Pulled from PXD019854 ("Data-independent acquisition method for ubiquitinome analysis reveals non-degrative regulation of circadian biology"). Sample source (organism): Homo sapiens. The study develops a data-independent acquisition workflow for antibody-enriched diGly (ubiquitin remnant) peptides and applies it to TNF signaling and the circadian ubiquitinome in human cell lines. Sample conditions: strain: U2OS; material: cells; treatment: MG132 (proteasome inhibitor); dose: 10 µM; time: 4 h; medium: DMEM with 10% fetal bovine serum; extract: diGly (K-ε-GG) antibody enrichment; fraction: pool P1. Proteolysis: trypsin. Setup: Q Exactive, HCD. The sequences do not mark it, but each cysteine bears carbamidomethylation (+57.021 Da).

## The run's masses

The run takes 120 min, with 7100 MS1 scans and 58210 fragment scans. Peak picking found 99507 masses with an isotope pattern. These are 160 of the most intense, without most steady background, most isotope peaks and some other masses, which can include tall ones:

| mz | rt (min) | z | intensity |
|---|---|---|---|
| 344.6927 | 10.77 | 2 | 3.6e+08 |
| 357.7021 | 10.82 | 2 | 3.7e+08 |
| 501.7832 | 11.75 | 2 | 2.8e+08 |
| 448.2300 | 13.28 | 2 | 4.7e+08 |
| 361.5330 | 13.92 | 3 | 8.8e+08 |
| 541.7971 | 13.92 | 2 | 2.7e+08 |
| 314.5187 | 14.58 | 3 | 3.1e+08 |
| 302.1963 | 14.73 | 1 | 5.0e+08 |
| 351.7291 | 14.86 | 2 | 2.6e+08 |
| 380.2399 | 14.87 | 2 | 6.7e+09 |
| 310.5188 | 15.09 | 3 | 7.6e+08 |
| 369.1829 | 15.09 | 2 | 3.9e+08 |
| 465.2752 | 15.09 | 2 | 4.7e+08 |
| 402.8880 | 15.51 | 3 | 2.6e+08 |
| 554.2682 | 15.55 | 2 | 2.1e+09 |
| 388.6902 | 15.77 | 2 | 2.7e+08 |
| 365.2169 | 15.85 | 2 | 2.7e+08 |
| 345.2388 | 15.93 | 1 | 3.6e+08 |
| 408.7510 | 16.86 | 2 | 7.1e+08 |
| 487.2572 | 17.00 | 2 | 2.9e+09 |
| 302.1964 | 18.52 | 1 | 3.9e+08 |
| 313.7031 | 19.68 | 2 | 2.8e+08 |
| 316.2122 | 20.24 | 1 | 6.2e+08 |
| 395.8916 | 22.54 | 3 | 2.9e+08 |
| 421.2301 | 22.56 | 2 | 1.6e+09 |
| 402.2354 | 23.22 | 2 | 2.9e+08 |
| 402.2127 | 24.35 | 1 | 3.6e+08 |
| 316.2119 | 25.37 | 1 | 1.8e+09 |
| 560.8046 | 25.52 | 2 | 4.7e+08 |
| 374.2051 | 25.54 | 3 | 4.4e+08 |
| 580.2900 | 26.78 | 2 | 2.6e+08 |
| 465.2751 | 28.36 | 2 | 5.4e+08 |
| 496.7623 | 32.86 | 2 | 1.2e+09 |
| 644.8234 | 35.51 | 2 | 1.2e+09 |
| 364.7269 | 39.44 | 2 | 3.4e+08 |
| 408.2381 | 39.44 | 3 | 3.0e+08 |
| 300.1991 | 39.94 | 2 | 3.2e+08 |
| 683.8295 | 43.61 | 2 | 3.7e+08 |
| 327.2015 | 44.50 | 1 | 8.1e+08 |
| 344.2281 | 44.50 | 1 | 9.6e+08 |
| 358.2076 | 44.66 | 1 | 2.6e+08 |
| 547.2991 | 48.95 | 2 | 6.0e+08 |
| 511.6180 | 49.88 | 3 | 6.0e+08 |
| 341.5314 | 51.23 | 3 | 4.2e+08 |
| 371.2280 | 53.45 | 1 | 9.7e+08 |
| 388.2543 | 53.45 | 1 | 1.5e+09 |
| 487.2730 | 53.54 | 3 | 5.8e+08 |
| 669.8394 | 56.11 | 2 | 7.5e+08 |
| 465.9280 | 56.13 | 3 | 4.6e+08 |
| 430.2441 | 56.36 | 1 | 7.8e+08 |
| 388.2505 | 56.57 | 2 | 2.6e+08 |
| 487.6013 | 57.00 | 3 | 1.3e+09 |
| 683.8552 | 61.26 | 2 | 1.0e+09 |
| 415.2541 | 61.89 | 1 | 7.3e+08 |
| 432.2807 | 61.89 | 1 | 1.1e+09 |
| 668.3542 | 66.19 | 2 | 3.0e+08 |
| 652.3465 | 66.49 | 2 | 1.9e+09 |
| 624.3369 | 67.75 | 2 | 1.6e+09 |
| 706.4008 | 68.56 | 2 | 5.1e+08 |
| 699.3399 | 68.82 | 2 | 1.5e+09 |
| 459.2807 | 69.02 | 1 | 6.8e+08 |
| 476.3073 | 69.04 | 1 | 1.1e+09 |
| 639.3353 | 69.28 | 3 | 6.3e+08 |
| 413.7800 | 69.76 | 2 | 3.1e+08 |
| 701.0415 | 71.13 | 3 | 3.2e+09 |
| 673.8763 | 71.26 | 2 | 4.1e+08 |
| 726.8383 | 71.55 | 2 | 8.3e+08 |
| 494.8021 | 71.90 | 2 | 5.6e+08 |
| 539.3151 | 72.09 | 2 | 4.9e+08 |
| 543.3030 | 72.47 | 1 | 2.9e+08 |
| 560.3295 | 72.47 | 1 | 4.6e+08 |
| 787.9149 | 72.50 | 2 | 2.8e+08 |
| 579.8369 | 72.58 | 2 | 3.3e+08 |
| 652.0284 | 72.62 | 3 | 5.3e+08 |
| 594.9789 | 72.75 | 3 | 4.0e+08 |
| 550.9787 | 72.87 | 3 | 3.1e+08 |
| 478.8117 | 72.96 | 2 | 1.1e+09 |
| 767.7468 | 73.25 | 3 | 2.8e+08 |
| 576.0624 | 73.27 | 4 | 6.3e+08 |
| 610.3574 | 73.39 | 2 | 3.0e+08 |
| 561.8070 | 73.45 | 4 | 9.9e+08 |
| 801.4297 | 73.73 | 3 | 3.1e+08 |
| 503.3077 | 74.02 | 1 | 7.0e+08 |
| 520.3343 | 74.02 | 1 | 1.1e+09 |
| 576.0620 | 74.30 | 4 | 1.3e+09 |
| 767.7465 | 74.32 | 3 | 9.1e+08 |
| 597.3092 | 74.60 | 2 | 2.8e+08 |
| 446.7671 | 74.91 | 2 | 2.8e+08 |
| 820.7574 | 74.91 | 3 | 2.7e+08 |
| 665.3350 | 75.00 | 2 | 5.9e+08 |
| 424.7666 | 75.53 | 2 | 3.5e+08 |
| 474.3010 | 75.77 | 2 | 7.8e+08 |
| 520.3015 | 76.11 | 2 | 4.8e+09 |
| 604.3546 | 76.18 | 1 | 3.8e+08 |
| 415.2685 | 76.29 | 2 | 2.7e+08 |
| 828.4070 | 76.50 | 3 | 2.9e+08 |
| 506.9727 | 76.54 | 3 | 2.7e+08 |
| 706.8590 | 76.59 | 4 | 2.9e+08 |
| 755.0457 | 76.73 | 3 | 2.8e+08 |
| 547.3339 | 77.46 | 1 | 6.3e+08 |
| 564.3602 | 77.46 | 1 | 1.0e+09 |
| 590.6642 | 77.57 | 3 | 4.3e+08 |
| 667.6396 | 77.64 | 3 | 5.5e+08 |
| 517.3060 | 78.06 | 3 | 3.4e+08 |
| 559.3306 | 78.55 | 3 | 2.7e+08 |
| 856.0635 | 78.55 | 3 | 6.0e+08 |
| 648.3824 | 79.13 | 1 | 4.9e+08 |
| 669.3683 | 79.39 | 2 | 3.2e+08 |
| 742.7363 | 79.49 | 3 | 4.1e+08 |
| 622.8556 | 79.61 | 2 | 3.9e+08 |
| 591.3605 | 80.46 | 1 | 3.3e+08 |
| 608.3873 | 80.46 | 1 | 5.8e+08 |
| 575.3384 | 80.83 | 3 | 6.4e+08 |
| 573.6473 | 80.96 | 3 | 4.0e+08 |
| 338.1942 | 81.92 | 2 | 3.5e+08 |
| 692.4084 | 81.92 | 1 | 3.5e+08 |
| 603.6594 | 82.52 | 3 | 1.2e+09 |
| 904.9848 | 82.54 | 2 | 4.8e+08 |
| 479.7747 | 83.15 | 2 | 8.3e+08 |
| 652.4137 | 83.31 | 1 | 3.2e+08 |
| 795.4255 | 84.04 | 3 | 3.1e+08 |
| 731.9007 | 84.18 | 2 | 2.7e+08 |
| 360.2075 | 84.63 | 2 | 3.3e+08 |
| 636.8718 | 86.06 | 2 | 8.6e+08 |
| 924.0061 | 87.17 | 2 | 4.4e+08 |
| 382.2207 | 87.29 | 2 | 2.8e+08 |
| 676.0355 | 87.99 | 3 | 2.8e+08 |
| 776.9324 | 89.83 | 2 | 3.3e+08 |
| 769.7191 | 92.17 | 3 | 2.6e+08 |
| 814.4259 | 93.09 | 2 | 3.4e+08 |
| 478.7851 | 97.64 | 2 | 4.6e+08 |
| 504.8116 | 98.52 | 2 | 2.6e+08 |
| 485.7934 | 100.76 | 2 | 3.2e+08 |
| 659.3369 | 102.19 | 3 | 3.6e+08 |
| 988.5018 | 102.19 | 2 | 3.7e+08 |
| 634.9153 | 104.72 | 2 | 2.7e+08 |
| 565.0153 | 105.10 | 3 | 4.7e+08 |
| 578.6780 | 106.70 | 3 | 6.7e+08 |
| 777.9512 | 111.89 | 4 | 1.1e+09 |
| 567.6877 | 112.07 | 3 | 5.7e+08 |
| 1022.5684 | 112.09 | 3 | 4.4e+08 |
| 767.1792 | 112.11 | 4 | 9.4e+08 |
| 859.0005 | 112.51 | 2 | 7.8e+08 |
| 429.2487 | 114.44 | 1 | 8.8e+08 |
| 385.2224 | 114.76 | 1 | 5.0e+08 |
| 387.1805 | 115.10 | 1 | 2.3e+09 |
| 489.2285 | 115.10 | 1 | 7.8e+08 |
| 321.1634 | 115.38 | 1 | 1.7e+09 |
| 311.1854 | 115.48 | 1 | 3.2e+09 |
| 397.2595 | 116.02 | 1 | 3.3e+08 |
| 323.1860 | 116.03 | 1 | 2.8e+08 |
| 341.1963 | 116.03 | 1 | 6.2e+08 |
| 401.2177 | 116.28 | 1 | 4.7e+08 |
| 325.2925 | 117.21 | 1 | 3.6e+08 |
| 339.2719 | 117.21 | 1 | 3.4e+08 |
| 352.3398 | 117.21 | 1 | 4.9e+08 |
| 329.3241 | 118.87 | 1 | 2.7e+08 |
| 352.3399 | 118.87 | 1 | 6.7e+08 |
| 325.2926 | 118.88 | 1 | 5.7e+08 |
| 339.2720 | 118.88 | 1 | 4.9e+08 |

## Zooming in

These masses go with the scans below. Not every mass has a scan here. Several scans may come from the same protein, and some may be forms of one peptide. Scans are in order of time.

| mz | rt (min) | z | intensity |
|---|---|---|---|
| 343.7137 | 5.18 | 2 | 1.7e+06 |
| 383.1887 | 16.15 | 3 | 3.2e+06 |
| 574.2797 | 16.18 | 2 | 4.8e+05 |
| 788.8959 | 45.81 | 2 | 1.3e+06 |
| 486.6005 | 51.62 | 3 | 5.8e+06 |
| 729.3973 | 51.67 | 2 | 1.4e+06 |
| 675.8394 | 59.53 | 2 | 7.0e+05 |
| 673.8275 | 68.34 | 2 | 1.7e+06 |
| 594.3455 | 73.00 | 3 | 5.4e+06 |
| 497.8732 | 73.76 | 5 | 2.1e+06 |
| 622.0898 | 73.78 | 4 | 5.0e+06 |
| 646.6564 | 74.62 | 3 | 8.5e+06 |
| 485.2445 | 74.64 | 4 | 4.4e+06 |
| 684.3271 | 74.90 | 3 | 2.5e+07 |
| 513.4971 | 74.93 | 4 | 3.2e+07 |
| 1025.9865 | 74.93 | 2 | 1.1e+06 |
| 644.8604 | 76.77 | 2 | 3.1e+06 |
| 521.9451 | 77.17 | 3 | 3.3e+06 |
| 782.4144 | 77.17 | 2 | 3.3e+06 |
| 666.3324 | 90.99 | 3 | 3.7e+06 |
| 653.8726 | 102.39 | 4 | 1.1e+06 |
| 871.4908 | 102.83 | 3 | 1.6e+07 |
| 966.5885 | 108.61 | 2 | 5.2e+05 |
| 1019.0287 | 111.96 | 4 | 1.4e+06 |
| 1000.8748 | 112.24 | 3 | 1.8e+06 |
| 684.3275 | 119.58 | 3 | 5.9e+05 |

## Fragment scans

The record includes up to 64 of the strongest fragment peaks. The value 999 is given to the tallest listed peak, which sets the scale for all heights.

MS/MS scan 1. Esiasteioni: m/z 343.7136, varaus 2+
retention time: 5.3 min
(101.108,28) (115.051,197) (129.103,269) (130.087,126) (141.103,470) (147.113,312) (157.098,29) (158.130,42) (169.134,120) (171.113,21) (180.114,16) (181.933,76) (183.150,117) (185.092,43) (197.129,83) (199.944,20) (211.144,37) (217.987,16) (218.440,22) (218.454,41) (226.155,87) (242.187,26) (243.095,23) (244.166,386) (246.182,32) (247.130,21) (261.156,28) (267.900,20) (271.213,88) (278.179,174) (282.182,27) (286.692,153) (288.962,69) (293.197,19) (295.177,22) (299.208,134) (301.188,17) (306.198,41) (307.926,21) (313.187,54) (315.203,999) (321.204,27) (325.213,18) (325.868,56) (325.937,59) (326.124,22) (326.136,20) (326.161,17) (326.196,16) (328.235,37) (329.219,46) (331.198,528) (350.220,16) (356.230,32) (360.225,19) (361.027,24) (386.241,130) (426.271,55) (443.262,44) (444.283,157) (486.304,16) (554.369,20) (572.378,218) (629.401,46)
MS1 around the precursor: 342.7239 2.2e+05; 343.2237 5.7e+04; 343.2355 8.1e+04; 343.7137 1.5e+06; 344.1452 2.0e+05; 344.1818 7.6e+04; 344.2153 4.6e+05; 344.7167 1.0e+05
Fragment annotation: 101.11 Imm-K, 129.10 y1-H2O+, 130.09 y1-NH3+, 147.11 y1+, 171.11 b2+, 226.16 y2-H2O+, 244.17 y2+, 271.21 a3+, 282.18 b3-NH3+, 299.21 b3+, 301.19 y3+, 386.24 b4+, 443.26 b5+
Proposed peptides:
#1 IGKSGPK [about even]

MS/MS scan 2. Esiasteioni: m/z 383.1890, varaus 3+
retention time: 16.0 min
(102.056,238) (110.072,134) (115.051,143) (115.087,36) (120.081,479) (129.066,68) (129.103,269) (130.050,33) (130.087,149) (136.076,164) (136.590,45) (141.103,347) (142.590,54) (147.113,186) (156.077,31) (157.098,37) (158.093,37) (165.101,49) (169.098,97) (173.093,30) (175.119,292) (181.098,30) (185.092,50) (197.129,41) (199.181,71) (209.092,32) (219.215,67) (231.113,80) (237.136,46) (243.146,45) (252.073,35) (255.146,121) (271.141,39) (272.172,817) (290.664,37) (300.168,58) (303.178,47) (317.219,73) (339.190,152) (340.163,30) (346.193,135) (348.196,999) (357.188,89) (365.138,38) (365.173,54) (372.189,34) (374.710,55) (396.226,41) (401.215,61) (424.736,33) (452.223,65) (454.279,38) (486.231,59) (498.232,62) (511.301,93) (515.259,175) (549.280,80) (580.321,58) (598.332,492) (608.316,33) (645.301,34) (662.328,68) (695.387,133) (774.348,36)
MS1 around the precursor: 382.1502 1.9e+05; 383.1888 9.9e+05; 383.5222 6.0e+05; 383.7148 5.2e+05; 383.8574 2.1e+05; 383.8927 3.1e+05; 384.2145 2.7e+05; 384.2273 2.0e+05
Fragment annotation: 102.06 Imm-E, 120.08 Imm-F, 136.59 y2++, 158.09 y1-NH3+, 175.12 y1+, 255.15 y2-NH3+, 272.17 y2+, 340.16 b2-NH3+, 357.19 b2+, 365.17 b5-H2O++, 401.22 y3+, 486.23 b3+, 498.23 y4-NH3+, 515.26 y4+, 645.30 y5-NH3+, 662.33 y5+, 774.35 y6-NH3+
Proposed peptides:
#1 NK[GG]EFNEPR [almost certain]

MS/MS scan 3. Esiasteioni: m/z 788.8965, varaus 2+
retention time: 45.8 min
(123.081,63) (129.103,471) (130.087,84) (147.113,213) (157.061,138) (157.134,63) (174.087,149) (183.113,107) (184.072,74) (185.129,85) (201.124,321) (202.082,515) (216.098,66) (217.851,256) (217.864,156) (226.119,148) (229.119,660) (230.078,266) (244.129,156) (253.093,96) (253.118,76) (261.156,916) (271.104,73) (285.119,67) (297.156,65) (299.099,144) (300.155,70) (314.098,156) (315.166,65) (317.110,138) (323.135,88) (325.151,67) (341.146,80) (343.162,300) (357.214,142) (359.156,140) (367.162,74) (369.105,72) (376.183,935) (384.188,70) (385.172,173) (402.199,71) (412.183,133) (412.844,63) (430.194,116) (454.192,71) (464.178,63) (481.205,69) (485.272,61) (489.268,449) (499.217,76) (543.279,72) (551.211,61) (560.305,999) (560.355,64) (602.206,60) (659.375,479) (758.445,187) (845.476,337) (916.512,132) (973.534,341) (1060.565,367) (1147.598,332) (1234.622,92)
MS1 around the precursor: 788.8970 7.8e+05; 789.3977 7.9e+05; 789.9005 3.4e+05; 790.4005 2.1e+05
Fragment annotation: 129.10 y1-H2O+, 130.09 y1-NH3+, 147.11 y1+, 157.13 internal AI-CO, 174.09 internal NS-CO, 184.07 internal NS-H2O, 185.13 internal AI, 201.12 a2+, 202.08 internal NS, 216.10 internal SGA, 229.12 b2+, 230.08 internal DN, 244.13 y2-NH3+, 261.16 y2+, 299.10 internal DNS-H2O, 300.16 internal AID, 315.17 a3+, 317.11 internal DNS, 325.15 b3-H2O+, 343.16 b3+, 357.21 internal ASVV, 359.16 y3-NH3+, 376.18 y3+, 402.20 a4+, 412.18 b4-H2O+, 430.19 b4+, 489.27 y4+, 499.22 b5-H2O+, 543.28 y5-NH3+, 560.31 y5+, 659.38 y6+, 758.45 y7+, 845.48 y8+, 916.51 y9+, 973.53 y10+, 1060.57 y11+, 1147.60 y12+, 1234.62 y13+
Proposed peptides:
#1 LDNSSSGASVVAIDNK [almost certain]

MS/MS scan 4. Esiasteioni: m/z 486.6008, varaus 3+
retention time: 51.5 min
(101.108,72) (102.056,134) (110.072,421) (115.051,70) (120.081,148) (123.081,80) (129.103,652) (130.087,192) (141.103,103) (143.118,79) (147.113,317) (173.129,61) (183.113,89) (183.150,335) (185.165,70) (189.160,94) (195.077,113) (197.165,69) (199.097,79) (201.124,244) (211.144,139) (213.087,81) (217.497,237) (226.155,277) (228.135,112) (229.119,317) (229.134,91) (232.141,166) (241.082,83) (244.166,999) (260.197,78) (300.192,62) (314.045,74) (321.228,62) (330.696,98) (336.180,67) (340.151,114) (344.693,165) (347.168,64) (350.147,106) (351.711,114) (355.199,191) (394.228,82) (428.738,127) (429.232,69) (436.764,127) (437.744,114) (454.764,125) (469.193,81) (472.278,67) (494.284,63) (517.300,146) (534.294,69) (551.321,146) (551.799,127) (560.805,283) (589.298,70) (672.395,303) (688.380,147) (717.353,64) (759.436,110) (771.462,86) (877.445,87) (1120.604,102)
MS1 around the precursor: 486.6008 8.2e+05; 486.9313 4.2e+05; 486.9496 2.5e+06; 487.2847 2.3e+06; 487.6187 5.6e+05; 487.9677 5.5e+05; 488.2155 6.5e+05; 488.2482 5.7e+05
Fragment annotation: 101.11 Imm-K, 102.06 a1+, 129.10 y1-H2O+, 130.09 y1-NH3+, 147.11 y1+, 241.08 b2-H2O+, 260.20 y2+, 340.15 b3-H2O+, 436.76 y6++, 469.19 b4-H2O+, 517.30 y4+, 759.44 y5+
Proposed peptides:
#1 EEVEVLK[GG]EQIK [highly likely]
Further peaks fit a co-eluting peptide: KPLPDHVSIVEPK/3 at m/z 486.95, with 226.16 b2+, 244.17 y2+, 472.28 y4+, 551.32 b5+, 672.40 y6+, 688.38 b6+, 771.46 y7+, 1120.60 y10+

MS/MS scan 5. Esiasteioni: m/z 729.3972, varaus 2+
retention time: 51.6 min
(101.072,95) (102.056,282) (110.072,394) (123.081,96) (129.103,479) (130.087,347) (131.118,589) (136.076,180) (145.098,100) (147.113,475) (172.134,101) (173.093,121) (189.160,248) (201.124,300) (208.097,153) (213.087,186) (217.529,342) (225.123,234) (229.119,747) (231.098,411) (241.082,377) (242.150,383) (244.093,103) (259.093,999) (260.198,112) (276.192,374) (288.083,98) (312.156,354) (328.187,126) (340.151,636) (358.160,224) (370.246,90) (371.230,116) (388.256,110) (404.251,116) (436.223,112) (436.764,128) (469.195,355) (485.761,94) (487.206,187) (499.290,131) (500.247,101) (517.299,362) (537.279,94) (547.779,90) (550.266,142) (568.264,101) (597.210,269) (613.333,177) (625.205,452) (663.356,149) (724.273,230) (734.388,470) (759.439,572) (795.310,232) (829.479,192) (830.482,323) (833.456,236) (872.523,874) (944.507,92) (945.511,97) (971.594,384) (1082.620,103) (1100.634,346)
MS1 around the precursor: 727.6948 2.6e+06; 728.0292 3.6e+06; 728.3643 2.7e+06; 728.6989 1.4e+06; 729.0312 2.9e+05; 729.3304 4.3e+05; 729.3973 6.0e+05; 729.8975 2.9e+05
The same neutral mass as scan 4, in a different charge state and at about the same time. Shared peaks include scan 4's y1+, y2+, y4+, y5+ and y6++.
Fragment annotation: 101.07 Imm-Q, 102.06 a1+, 129.10 y1-H2O+, 130.09 y1-NH3+, 147.11 y1+, 201.12 internal EV-CO, 229.12 internal EV, 231.10 a2+, 241.08 b2-H2O+, 242.15 internal QI, 259.09 b2+, 260.20 y2+, 328.19 internal VEV, 340.15 b3-H2O+, 358.16 b3+, 370.25 y3-H2O+, 371.23 y3-NH3+, 388.26 y3+, 436.76 y6++, 469.20 b4-H2O+, 487.21 b4+, 499.29 y4-H2O+, 500.25 internal K[GG]EQ, 517.30 y4+, 568.26 b5-H2O+, 613.33 internal LK[GG]EQ, 759.44 y5+, 872.52 y6+, 971.59 y7+, 1082.62 y8-H2O+, 1100.63 y8+
Proposed peptides:
#1 EEVEVLK[GG]EQIK [almost certain]

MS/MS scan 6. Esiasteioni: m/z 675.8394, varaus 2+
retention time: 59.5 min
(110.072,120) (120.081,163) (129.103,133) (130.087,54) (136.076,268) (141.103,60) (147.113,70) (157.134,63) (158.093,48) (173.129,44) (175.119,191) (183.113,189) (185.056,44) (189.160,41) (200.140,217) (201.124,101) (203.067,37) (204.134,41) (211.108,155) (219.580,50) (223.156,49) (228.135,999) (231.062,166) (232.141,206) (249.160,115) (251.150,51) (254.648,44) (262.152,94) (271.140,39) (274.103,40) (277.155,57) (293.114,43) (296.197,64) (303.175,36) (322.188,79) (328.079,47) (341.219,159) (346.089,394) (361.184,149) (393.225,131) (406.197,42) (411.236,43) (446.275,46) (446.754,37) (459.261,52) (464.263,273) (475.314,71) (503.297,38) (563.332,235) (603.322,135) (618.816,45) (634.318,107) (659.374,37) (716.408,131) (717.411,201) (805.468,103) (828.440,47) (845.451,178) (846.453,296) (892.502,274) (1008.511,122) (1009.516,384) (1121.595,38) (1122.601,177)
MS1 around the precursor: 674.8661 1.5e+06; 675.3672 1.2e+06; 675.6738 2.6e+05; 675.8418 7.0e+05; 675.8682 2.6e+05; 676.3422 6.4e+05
Fragment annotation: 120.08 Imm-F, 158.09 y1-NH3+, 175.12 y1+, 203.07 a2+, 231.06 b2+, 322.19 y2+, 328.08 b3-H2O+, 346.09 b3+, 393.23 y3+, 446.75 y7++, 464.26 y4+, 503.30 y8++, 563.33 y5+, 805.47 y6+, 892.50 y7+
Proposed peptides:
#1 DDDLSK[GG]VAAFR [almost certain]

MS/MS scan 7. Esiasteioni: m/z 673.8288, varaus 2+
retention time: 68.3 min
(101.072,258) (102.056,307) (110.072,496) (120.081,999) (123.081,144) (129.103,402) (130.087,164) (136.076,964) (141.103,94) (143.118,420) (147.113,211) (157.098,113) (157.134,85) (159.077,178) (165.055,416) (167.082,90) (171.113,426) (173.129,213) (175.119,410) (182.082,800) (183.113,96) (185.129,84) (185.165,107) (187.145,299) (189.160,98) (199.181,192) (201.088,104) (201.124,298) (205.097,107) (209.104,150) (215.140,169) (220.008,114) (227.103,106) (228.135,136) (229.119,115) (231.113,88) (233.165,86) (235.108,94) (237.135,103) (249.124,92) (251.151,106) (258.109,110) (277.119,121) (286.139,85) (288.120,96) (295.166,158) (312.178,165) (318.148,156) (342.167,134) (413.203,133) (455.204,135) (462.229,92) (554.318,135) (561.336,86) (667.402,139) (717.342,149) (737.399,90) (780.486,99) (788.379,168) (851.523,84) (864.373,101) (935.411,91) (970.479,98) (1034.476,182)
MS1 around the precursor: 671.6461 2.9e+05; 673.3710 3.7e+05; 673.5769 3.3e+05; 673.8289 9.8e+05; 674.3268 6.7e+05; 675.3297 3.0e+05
Fragment annotation: no assignments
Proposed peptides: unknown

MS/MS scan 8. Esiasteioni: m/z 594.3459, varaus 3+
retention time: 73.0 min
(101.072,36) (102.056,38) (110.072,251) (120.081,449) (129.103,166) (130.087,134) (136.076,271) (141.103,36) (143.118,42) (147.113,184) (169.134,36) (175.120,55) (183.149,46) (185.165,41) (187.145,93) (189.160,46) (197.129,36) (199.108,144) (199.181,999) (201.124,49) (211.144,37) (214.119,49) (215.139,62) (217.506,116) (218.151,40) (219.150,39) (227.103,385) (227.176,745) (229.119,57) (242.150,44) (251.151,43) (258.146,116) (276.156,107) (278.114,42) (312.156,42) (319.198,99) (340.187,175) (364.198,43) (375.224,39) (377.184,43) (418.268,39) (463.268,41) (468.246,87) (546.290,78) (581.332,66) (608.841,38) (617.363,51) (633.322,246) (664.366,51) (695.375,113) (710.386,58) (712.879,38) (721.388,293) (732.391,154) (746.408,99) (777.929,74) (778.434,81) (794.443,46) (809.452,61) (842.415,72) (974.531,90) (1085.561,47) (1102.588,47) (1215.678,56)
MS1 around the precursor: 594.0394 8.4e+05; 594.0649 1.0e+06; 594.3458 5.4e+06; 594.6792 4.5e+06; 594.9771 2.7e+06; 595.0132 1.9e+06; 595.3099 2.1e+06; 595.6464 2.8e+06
Fragment annotation: 101.07 Imm-Q, 102.06 Imm-E, 129.10 y1-H2O+, 130.09 y1-NH3+, 147.11 y1+, 183.15 internal IP-CO, 199.11 internal PE-CO, 199.18 a2+, 201.12 internal VE-CO, 211.14 internal IP, 214.12 internal NV, 227.10 internal PE, 227.18 b2+, 229.12 internal VE, 242.15 internal IQ, 258.15 y2-H2O+, 276.16 y2+, 340.19 internal IPE, 375.22 y3+, 468.25 internal PEIQ, 546.29 y5+, 633.32 y6+, 710.39 internal PEIQK[GG], 712.88 y12-NH3++, 721.39 y12++, 732.39 y7+, 777.93 y13++, 778.43 y13++ 13C, 809.45 b14-NH3++, 974.53 y8+, 1085.56 y9-NH3+, 1102.59 y9+, 1215.68 y10+
Proposed peptides:
#1 IIIPEIQK[GG]VSGNVEK [almost certain]
Further peaks fit a co-eluting peptide: VAGHSLGYGFVNYVTAK/3 at m/z 594.98, with 218.15 y2+, 319.20 y3+, 418.27 y4+, 581.33 y5+, 695.38 y6+, 794.44 y7+, 842.42 b9+

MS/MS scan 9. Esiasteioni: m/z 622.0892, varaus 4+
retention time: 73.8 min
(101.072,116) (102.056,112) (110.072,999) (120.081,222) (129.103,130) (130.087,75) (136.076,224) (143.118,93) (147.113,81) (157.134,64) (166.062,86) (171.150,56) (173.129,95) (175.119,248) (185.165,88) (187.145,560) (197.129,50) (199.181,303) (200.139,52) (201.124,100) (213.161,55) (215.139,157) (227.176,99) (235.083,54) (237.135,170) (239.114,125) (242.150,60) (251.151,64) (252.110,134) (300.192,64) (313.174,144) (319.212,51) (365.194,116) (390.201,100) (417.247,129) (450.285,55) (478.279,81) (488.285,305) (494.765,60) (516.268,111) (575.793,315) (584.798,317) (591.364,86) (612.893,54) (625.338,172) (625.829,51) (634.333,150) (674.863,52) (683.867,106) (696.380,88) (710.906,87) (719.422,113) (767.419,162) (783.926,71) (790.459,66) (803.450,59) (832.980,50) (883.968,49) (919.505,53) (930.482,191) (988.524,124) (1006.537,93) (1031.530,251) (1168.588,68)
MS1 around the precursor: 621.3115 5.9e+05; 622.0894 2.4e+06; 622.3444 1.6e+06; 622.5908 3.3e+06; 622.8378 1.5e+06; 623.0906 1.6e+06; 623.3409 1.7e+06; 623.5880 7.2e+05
Fragment annotation: 101.07 Imm-Q, 102.06 Imm-E, 110.07 Imm-H, 136.08 Imm-Y, 173.13 internal SI-CO, 175.12 y1+, 185.17 internal IV-CO, 199.18 a2+, 201.12 internal SI, 213.16 internal IV, 227.18 b2+, 237.14 internal VH, 239.11 internal HT, 242.15 internal LQ, 251.15 internal HL, 252.11 internal NH, 300.19 internal SIV, 313.17 y5++, 365.19 internal INH, 390.20 y10+++, 417.25 y3+, 450.29 a4+, 478.28 b4+, 488.29 y4+, 494.77 b9-H2O++, 516.27 y9++, 575.79 y10-H2O++, 584.80 y10++, 591.36 b5+, 625.34 y5+, 634.33 y11++, 674.86 y12-H2O++, 683.87 y12++, 696.38 y6+, 719.42 b6+, 767.42 y7+, 783.93 y14++, 790.46 b7+, 883.97 y16++, 919.51 b8+, 930.48 y8+, 988.52 b9-H2O+, 1006.54 b9+, 1031.53 y9+, 1168.59 y10+
Proposed peptides:
#1 LINHLQAESIVVHTYAAHALER [almost certain]

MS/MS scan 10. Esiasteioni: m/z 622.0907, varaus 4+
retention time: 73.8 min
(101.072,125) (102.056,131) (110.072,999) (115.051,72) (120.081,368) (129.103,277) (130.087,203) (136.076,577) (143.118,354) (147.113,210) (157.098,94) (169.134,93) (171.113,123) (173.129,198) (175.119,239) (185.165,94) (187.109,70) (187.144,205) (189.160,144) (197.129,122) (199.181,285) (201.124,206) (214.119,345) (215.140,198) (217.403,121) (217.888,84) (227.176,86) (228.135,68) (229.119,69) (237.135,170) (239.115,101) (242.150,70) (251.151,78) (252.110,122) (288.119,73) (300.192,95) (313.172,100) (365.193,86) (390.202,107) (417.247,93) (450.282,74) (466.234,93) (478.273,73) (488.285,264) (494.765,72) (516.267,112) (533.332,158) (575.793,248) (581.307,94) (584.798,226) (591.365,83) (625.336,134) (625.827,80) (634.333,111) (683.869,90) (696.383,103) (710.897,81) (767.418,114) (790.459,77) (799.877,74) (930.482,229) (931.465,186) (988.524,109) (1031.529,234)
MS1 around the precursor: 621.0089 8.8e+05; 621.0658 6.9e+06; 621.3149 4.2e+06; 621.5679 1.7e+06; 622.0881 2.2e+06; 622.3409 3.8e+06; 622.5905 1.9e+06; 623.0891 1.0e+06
Same precursor as scan 9 and at about the same time. Shared peaks include that scan's y7+, y8+, y9+, y9++, y10++, y10+++, y11++ and y12++.
Fragment annotation: 101.07 Imm-Q, 102.06 Imm-E, 110.07 Imm-H, 136.08 Imm-Y, 173.13 internal SI-CO, 175.12 y1+, 199.18 a2+, 201.12 internal SI, 227.18 b2+, 228.14 internal IN, 237.14 internal VH, 239.12 internal HT, 242.15 internal LQ, 251.15 internal HL, 252.11 internal NH, 288.12 internal AES, 300.19 internal SIV, 313.17 y5++, 365.19 internal INH, 390.20 y10+++, 417.25 y3+, 488.29 y4+, 494.77 b9-H2O++, 516.27 y9++, 575.79 y10-H2O++, 584.80 y10++, 591.37 b5+, 634.33 y11++, 683.87 y12++, 696.38 y6+, 767.42 y7+, 790.46 b7+, 930.48 y8+, 988.52 b9-H2O+, 1031.53 y9+
Proposed peptides:
#1 LINHLQAESIVVHTYAAHALER [almost certain]

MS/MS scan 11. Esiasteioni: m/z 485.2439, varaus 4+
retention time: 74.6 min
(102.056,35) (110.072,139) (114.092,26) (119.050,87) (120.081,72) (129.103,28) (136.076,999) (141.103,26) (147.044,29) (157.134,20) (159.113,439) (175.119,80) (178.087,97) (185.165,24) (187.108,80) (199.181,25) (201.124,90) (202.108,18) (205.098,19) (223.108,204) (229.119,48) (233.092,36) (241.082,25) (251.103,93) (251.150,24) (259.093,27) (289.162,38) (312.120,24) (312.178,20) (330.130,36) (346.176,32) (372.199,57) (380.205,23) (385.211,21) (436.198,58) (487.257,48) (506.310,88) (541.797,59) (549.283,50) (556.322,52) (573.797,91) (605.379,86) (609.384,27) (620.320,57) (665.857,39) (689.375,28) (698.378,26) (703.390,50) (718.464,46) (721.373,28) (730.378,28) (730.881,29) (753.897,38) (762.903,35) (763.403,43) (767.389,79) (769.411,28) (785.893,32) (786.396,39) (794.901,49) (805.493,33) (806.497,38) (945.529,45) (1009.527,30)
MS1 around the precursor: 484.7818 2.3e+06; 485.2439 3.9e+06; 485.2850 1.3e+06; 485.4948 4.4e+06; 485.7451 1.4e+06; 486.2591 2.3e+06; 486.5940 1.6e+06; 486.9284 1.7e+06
Fragment annotation: 102.06 Imm-E, 110.07 Imm-H, 120.08 Imm-F, 136.08 Imm-Y, 159.11 internal SV-CO, 175.12 y1+, 187.11 internal SV, 201.12 internal VE-CO, 223.11 a2+, 229.12 internal VE, 233.09 b2-H2O+, 241.08 internal EE-H2O, 251.10 b2+, 251.15 internal IH, 259.09 internal EE, 289.16 y2+, 312.12 internal EEA-H2O, 330.13 internal EEA, 372.20 y3-CH4SO+, 380.21 internal HK[GG], 436.20 y3+, 487.26 y11+++, 541.80 y8-CH4SO++, 549.28 y4+, 556.32 y5-CH4SO+, 573.80 y8++, 620.32 y5+, 665.86 y10++, 698.38 y11-CH4SO++, 703.39 y6-CH4SO+, 721.37 y11-H2O++, 730.38 y11++, 730.88 y11++ 13C, 762.90 y12-CH4SO++, 763.40 y12-CH4SO++ 13C, 767.39 y6+, 785.89 y12-H2O++, 786.40 y12-H2O++ 13C, 794.90 y12++, 945.53 y7-CH4SO+, 1009.53 y7+
Proposed peptides:
#1 YSVEEAIHK[GG]FALM[Oxidation]NR [almost certain]

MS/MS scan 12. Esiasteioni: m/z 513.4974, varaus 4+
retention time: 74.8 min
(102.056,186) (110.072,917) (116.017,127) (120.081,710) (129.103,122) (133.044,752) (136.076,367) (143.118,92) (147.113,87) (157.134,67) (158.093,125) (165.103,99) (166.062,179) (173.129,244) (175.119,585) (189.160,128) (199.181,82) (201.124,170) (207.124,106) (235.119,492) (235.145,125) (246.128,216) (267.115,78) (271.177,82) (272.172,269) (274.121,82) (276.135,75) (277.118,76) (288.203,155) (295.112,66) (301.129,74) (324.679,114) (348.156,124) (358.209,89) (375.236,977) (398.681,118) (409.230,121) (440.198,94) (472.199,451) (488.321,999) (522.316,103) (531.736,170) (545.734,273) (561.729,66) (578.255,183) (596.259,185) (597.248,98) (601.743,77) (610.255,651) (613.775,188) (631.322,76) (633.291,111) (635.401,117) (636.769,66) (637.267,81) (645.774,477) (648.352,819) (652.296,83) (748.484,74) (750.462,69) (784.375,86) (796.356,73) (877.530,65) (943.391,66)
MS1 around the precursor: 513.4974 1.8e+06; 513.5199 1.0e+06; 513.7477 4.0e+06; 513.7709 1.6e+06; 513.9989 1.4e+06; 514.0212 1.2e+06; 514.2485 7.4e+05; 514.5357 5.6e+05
Fragment annotation: 102.06 Imm-E, 110.07 Imm-H, 120.08 Imm-F, 133.04 Imm-C(cam), 136.08 Imm-Y, 158.09 y1-NH3+, 173.13 internal LS-CO, 175.12 y1+, 201.12 internal LS, 207.12 a2+, 235.12 b2+, 246.13 internal IC-CO, 267.12 internal M[Oxidation]F-CO, 271.18 y2-NH3+, 274.12 internal IC, 277.12 internal FE, 288.20 y2+, 295.11 internal M[Oxidation]F, 301.13 internal HY, 324.68 y5++, 348.16 internal FEA, 358.21 y3-NH3+, 375.24 y3+, 398.68 b6++, 472.20 b7++, 488.32 y4+, 545.73 b8++, 601.74 b9-NH3++, 610.26 b9++, 631.32 y5-NH3+, 633.29 b5+, 636.77 b10-H2O++, 637.27 b10-H2O++ 13C, 645.77 b10++, 648.35 y5+, 796.36 b6+, 943.39 b7+
Proposed peptides:
#1 PHFNHYM[Oxidation]FEAICLSIR [almost certain]

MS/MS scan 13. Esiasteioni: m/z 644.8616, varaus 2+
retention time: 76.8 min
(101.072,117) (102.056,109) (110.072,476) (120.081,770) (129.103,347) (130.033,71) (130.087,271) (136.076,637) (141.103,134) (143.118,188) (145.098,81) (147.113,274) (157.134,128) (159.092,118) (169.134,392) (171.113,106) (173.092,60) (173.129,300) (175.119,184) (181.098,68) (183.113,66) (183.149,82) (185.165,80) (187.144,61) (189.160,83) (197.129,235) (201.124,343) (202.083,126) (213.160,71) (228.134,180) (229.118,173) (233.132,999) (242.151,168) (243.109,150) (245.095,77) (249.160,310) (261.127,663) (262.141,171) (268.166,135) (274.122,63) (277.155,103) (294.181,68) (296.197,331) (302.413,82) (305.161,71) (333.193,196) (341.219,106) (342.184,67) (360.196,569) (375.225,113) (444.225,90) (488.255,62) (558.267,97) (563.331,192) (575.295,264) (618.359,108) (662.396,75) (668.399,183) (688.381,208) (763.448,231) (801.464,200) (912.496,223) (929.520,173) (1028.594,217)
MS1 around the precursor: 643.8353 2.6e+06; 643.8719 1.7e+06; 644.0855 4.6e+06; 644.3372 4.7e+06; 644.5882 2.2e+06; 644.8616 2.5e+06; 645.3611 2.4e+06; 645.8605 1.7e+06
Fragment annotation: 101.07 Imm-Q, 129.10 y1-H2O+, 130.09 y1-NH3+, 147.11 y1+, 159.09 Imm-W, 197.13 b2-CH4SO+, 233.13 a2+, 261.13 b2+, 296.20 b3-CH4SO+, 333.19 y2+, 341.22 internal LVQ, 342.18 b3-H2O+, 360.20 b3+, 444.23 y3-NH3+, 488.26 b4+, 558.27 y4-NH3+, 575.30 y4+, 688.38 y5+, 801.46 y6+, 912.50 y7-NH3+, 929.52 y7+, 1028.59 y8+
Proposed peptides:
#1 M[Oxidation]LVQLINQWK [almost certain]

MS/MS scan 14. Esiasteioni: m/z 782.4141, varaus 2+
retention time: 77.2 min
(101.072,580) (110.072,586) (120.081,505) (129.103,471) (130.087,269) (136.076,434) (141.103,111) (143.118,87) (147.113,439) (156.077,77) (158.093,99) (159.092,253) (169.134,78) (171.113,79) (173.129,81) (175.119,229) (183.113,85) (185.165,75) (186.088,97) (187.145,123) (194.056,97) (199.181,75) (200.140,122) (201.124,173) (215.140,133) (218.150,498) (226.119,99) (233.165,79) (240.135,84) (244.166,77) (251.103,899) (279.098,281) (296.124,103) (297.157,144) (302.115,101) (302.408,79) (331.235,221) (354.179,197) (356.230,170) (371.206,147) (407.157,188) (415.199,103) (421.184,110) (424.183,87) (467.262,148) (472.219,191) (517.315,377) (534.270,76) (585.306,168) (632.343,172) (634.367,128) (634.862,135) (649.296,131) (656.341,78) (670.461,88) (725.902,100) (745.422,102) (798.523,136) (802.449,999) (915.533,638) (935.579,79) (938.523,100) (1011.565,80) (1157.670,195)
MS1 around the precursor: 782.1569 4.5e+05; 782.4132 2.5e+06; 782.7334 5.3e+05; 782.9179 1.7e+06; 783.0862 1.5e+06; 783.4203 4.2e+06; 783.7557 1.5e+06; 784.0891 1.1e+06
Fragment annotation: 101.07 Imm-Q, 129.10 y1-H2O+, 130.09 y1-NH3+, 136.08 Imm-Y, 143.12 internal IG-CO, 147.11 y1+, 159.09 Imm-W, 171.11 internal IG, 200.14 y2-H2O+, 201.12 y2-NH3+, 218.15 y2+, 251.10 a2+, 279.10 b2+, 302.12 internal DW, 331.24 y3+, 356.23 internal K[GG]I, 371.21 internal QK[GG], 407.16 b3+, 415.20 internal LDW, 472.22 internal GLDW, 517.32 y4+, 534.27 internal YQK[GG], 632.34 y5+, 634.37 y10-H2O++, 634.86 y10-NH3++, 649.30 b4+, 745.42 y6+, 802.45 y7+, 915.53 y8+, 1157.67 y9+
Proposed peptides:
#1 DYQK[GG]IGLDWLAK [almost certain]

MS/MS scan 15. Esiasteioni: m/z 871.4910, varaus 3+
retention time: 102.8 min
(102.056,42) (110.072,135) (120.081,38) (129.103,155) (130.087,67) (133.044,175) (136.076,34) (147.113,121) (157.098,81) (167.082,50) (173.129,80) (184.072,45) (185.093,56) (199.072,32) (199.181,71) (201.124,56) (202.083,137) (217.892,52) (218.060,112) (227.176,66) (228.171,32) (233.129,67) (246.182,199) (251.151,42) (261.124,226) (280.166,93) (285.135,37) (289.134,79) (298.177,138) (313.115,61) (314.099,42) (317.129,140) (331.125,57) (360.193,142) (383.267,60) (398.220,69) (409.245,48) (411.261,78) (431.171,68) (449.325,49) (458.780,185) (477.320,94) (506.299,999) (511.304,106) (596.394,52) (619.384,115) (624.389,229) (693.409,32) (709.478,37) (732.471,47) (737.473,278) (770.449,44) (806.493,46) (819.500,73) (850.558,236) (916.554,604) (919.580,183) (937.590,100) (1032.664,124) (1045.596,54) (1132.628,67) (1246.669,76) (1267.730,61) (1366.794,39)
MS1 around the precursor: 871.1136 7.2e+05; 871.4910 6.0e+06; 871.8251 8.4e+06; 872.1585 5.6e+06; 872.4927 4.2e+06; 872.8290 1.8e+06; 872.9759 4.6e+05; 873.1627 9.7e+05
Fragment annotation: 102.06 Imm-E, 110.07 Imm-H, 120.08 Imm-F, 129.10 y1-H2O+, 130.09 y1-NH3+, 133.04 Imm-C(cam), 136.08 Imm-Y, 147.11 y1+, 157.10 internal GV, 167.08 internal PS-H2O, 173.13 internal IS-CO, 184.07 internal NS-H2O, 185.09 internal PS, 199.18 a2+, 201.12 internal IS, 202.08 internal NS, 218.06 internal CG, 227.18 b2+, 228.17 y2-H2O+, 233.13 internal PY-CO, 246.18 y2+, 251.15 internal LH, 261.12 internal PY, 280.17 internal PSL-H2O, 285.14 internal HF, 298.18 internal PSL, 313.12 internal NSE-H2O, 317.13 internal CGV, 331.13 internal NSE, 360.19 internal PYV, 398.22 internal LHF, 409.25 y3+, 411.26 internal PSLL, 431.17 internal CGVN, 449.33 a4+, 458.78 y8++, 477.32 b4+, 506.30 y4+, 511.30 internal ILHF, 596.39 a5+, 619.38 y5+, 624.39 b5+, 709.48 a6+, 732.47 y6+, 737.47 b6+, 819.50 y7+, 850.56 b7+, 916.55 y8+, 919.58 b8-H2O+, 937.59 b8+, 1032.66 b9-H2O+, 1045.60 y9+, 1132.63 y10+, 1246.67 y11+, 1267.73 b11+, 1366.79 b12+
Proposed peptides:
#1 IILHFLISICGVNSEPSLLPYVK [almost certain]

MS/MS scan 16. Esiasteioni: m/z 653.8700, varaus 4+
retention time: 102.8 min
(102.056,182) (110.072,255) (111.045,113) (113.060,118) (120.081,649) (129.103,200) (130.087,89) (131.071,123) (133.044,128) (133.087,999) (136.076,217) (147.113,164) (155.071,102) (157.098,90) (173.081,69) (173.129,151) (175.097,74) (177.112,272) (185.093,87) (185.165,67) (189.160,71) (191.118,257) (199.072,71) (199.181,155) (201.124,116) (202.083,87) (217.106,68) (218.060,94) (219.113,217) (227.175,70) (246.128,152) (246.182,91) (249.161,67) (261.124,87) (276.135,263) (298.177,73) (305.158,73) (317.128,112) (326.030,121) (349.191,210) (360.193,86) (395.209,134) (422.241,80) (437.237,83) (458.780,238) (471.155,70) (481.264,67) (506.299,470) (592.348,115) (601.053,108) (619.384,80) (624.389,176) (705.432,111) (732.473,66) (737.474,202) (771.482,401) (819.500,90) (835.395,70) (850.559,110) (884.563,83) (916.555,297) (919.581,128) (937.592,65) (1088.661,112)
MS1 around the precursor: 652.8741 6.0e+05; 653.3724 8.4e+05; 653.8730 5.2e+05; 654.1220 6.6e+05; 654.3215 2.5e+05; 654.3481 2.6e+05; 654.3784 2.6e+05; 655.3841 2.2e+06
The same neutral mass as scan 15, at another charge and at about the same time. Recurring here: scan 15's y1+, y2+, y4+, y5+, y6+, y7+, y8+ and y8++.
Fragment annotation: 102.06 Imm-E, 110.07 Imm-H, 120.08 Imm-F, 129.10 y1-H2O+, 130.09 y1-NH3+, 133.04 Imm-C(cam), 136.08 Imm-Y, 147.11 y1+, 199.18 a2+, 227.18 b2+, 246.18 y2+, 298.18 internal PSL, 317.13 internal CGV, 360.19 internal PYV, 458.78 y8++, 506.30 y4+, 619.38 y5+, 624.39 b5+, 732.47 y6+, 737.47 b6+, 819.50 y7+, 850.56 b7+, 916.56 y8+, 919.58 b8-H2O+, 937.59 b8+
Proposed peptides:
#1 IILHFLISICGVNSEPSLLPYVK [almost certain]

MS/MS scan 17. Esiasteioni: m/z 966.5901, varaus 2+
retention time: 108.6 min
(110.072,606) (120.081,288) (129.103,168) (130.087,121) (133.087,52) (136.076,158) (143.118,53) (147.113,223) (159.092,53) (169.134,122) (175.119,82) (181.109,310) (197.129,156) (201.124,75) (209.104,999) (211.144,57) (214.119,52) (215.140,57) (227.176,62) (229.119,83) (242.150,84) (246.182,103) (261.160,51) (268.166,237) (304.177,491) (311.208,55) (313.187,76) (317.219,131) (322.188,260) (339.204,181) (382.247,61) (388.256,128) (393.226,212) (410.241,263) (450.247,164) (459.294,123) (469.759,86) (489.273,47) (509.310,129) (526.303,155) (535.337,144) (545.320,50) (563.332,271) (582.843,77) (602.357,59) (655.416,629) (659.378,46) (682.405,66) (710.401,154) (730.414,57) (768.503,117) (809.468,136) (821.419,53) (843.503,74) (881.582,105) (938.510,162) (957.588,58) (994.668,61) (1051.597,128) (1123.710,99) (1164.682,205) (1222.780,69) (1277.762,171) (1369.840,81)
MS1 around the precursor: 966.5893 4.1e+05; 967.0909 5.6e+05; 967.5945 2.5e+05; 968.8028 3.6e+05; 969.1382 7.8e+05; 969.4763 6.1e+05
Fragment annotation: 110.07 Imm-H, 120.08 Imm-F, 129.10 y1-H2O+, 130.09 y1-NH3+, 147.11 y1+, 169.13 internal PV-CO, 181.11 a2+, 197.13 internal PV, 201.12 internal VE-CO, 209.10 b2+, 211.14 internal IP, 214.12 internal AAA, 227.18 internal IL, 229.12 internal VE, 242.15 internal LAG, 246.18 y2+, 261.16 internal LF, 268.17 internal PVA, 304.18 b3-H2O+, 313.19 internal ALAG, 317.22 y3+, 322.19 b3+, 339.20 internal PVAA, 388.26 y4+, 393.23 b4+, 410.24 internal PVAAA, 450.25 b5+, 459.29 y5+, 469.76 b9++, 489.27 internal LFVE, 509.31 internal PVAAAV, 526.30 b10++, 535.34 a6+, 545.32 b6-H2O+, 563.33 b6+, 582.84 b11++, 655.42 y7+, 682.41 a7+, 710.40 b7+, 768.50 y8+, 809.47 b8+, 881.58 y9+, 938.51 b9+, 957.59 p-H2O++, 994.67 y10+, 1051.60 b10+, 1123.71 y11+, 1164.68 b11+, 1222.78 y12+, 1277.76 b12+, 1369.84 y13+
Proposed peptides:
#1 HALAGLFVEILIPVAAAVK [almost certain]

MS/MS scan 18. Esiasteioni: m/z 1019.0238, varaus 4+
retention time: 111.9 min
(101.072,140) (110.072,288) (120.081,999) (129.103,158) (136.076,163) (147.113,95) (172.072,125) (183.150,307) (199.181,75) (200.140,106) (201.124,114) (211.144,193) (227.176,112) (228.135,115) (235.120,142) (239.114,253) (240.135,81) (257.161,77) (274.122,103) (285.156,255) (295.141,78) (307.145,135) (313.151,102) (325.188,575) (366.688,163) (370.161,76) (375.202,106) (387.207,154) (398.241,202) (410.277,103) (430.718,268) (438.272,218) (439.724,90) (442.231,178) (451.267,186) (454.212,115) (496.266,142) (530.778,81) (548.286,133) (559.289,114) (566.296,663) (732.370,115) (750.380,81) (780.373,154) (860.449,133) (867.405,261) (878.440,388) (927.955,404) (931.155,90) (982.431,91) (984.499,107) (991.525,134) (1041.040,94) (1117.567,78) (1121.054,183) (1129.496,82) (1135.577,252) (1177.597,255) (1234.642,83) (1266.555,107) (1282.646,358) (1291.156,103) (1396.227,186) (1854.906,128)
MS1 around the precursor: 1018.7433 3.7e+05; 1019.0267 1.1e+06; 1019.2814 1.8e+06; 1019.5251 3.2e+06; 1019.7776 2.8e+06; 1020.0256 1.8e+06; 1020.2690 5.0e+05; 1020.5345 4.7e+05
Fragment annotation: 101.07 Imm-Q, 110.07 Imm-H, 120.08 Imm-F, 129.10 y1-H2O+, 147.11 y1+, 183.15 internal PL-CO, 199.18 internal IL-CO, 200.14 internal LN-CO, 201.12 internal LS, 211.14 internal PL, 227.18 internal IL, 228.14 internal LN, 235.12 internal PH, 239.11 b2+, 274.12 internal LC, 295.14 internal PSQ-H2O, 307.15 y2+, 313.15 internal PSQ, 325.19 internal PLN, 366.69 b7-H2O++, 387.21 internal ILC, 430.72 b8-H2O++, 438.27 internal PLNI, 439.72 b8++, 451.27 b4+, 454.21 y3+, 496.27 b9++, 530.78 b10-H2O++, 548.29 b5-H2O+, 559.29 b11-H2O++, 566.30 b5+, 732.37 b7-H2O+, 750.38 b7+, 780.37 y6+, 867.41 y7+, 878.44 b8+, 927.96 y15++, 931.16 y23+++, 982.43 y8+, 984.50 y16++, 991.53 b9+, 1041.04 y17++, 1117.57 b11-H2O+, 1121.05 y18++, 1129.50 y9+, 1135.58 b11+, 1177.60 y19++, 1266.56 y10+, 1282.65 b12+, 1291.16 y21++, 1396.23 y23++, 1854.91 y15+
Proposed peptides:
#1 HTLVDPSQLSGFPLNILCLLPHLIQHFDSPTQFCK [almost certain]

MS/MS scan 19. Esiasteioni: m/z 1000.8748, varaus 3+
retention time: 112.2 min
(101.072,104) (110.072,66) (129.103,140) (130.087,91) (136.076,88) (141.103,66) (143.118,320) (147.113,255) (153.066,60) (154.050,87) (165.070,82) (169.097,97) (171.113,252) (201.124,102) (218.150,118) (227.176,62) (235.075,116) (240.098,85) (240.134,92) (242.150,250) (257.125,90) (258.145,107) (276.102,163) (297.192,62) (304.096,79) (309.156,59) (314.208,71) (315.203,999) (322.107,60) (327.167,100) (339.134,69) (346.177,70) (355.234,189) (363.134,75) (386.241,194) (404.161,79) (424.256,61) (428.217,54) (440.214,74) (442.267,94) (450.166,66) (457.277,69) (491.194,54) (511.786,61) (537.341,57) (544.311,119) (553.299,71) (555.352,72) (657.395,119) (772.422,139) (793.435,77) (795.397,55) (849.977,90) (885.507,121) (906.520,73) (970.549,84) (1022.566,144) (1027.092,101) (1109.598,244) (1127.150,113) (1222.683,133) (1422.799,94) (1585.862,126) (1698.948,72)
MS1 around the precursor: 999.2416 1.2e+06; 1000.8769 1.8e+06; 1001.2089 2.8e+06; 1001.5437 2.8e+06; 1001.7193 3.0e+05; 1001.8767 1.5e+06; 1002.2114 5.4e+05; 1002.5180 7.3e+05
Fragment annotation: 101.07 Imm-Q, 110.07 Imm-H, 129.10 y1-H2O+, 130.09 y1-NH3+, 136.08 Imm-Y, 141.10 internal AP-CO, 143.12 a2+, 147.11 y1+, 169.10 internal AP, 171.11 b2+, 201.12 y2-NH3+, 218.15 y2+, 227.18 internal LL, 235.08 internal SM[Oxidation], 240.13 b3-H2O+, 242.15 internal LQ, 257.13 internal QQ, 258.15 b3+, 276.10 internal M[Oxidation]Q, 297.19 y3-H2O+, 304.10 internal SSM[Oxidation]-H2O, 314.21 internal SLL, 315.20 y3+, 322.11 internal SSM[Oxidation], 327.17 b4-H2O+, 355.23 internal LLQ, 363.13 internal SM[Oxidation]Q, 386.24 y4+, 404.16 internal M[Oxidation]QQ, 428.22 b5-CH4SO+, 442.27 internal QSLL, 450.17 internal SSM[Oxidation]Q, 457.28 y5+, 491.19 internal SM[Oxidation]QQ, 511.79 y10++, 544.31 y6+, 657.40 y7+, 772.42 y8+, 793.44 y15++, 849.98 y16++, 885.51 y9+, 906.52 y17++, 970.55 y18++, 1022.57 y10+, 1027.09 y19++, 1109.60 y11+, 1127.15 y21++, 1222.68 y12+, 1422.80 y14+, 1585.86 y15+, 1698.95 y16+
Proposed peptides:
#1 GLSSM[Oxidation]QQSLLQIIYSLLSHIDLSAAPAK [almost certain]

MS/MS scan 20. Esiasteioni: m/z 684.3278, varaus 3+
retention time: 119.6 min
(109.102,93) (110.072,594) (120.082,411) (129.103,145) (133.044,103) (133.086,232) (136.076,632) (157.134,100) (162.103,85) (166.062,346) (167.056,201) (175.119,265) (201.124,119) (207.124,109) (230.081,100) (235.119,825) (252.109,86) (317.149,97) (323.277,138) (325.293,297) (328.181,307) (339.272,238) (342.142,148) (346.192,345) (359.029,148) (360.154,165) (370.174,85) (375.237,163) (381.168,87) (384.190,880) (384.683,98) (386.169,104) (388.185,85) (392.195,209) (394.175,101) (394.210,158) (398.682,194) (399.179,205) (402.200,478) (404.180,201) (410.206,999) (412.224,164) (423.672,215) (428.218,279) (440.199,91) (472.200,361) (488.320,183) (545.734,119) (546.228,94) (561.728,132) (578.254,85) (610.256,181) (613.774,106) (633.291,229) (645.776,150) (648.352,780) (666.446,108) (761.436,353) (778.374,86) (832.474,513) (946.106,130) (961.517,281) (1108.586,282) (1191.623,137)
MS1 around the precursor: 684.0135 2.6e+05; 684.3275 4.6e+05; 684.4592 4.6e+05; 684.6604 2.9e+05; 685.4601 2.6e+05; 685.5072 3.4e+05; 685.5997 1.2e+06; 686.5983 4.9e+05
Same neutral mass as scan 12, in a different charge state, but 45 min later. Shared peaks include scan 12's b7++, b8++, b9++, b10++, y1+, y3+, y4+ and y5+.
Fragment annotation: 110.07 Imm-H, 120.08 Imm-F, 133.04 Imm-C(cam), 136.08 Imm-Y, 175.12 y1+, 201.12 internal LS, 207.12 a2+, 235.12 b2+, 252.11 internal NH, 317.15 b5++, 375.24 y3+, 398.68 b6++, 399.18 internal HFN, 472.20 b7++, 488.32 y4+, 545.73 b8++, 610.26 b9++, 633.29 b5+, 645.78 b10++, 648.35 y5+, 761.44 y6+, 778.37 y12++, 832.47 y7+, 961.52 y8+, 1108.59 y9+, 1191.62 y10-CH4SO+
Proposed peptides:
#1 PHFNHYM[Oxidation]FEAICLSIR [almost certain]

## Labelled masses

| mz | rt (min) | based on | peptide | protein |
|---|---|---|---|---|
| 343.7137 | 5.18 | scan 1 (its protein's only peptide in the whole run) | IGKSGPK (uncertain) | COL24A1, if the peptide is right (rests on one peptide) |
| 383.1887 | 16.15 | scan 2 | NK[GG]EFNEPR | FRYL |
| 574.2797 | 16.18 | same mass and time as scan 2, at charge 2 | NK[GG]EFNEPR | FRYL |
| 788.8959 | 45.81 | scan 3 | LDNSSSGASVVAIDNK | TSC22D1 |
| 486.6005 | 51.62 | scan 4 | EEVEVLK[GG]EQIK | TSC22D1 (or a close relative) |
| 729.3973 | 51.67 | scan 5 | EEVEVLK[GG]EQIK | TSC22D1 (or a close relative) |
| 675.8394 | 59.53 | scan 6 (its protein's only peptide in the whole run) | DDDLSK[GG]VAAFR | MTMR1 (rests on one peptide) |
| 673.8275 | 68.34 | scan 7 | unlabelled | - |
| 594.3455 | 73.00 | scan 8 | IIIPEIQK[GG]VSGNVEK | CSE1L |
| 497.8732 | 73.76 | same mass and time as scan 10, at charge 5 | LINHLQAESIVVHTYAAHALER | CSE1L |
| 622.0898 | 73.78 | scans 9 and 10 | LINHLQAESIVVHTYAAHALER | CSE1L |
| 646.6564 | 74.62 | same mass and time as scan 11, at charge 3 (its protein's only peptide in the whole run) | YSVEEAIHK[GG]FALM[Oxidation]NR | SNX10 (rests on one peptide) |
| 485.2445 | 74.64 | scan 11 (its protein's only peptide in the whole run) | YSVEEAIHK[GG]FALM[Oxidation]NR | SNX10 (rests on one peptide) |
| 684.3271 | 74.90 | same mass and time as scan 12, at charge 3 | PHFNHYM[Oxidation]FEAICLSIR | CSE1L |
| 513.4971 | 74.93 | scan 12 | PHFNHYM[Oxidation]FEAICLSIR | CSE1L |
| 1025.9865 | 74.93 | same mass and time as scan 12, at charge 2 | PHFNHYM[Oxidation]FEAICLSIR | CSE1L |
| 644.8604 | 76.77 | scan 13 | M[Oxidation]LVQLINQWK | FRYL |
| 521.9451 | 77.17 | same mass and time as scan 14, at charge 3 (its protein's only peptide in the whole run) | DYQK[GG]IGLDWLAK | EP400 (rests on one peptide) |
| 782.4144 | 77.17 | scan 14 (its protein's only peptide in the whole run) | DYQK[GG]IGLDWLAK | EP400 (rests on one peptide) |
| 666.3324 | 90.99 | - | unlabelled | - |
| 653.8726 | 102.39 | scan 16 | IILHFLISICGVNSEPSLLPYVK | FRYL |
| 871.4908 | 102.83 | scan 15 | IILHFLISICGVNSEPSLLPYVK | FRYL |
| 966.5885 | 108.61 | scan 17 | HALAGLFVEILIPVAAAVK | FRYL |
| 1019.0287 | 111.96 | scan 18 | HTLVDPSQLSGFPLNILCLLPHLIQHFDSPTQFCK | FRYL |
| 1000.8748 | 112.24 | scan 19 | GLSSM[Oxidation]QQSLLQIIYSLLSHIDLSAAPAK | FRYL |
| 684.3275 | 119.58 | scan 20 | PHFNHYM[Oxidation]FEAICLSIR | CSE1L |

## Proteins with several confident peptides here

- Scans 2, 13, 15, 16, 17, 18 and 19: 6 peptides of Protein furry homolog-like (FRYL, O94915). These scans cover residues 263-281, 640-649, 1402-1424, 1669-1676, 2089-2123 and 2193-2220 of its 3013 residues.
- Scans 3, 4 and 5: 2 peptides of Isoform 2 of TSC22 domain family protein 1 (TSC22D1, Q15714-2). These scans cover residues 39-54 and 72-82 of its 144 residues. 1 of the peptides could also come from a close relative.
- Scans 8, 9, 10, 12 and 20: 3 peptides of Exportin-2 (CSE1L, P55060). These scans cover residues 507-528, 612-627 and 825-839 of its 971 residues.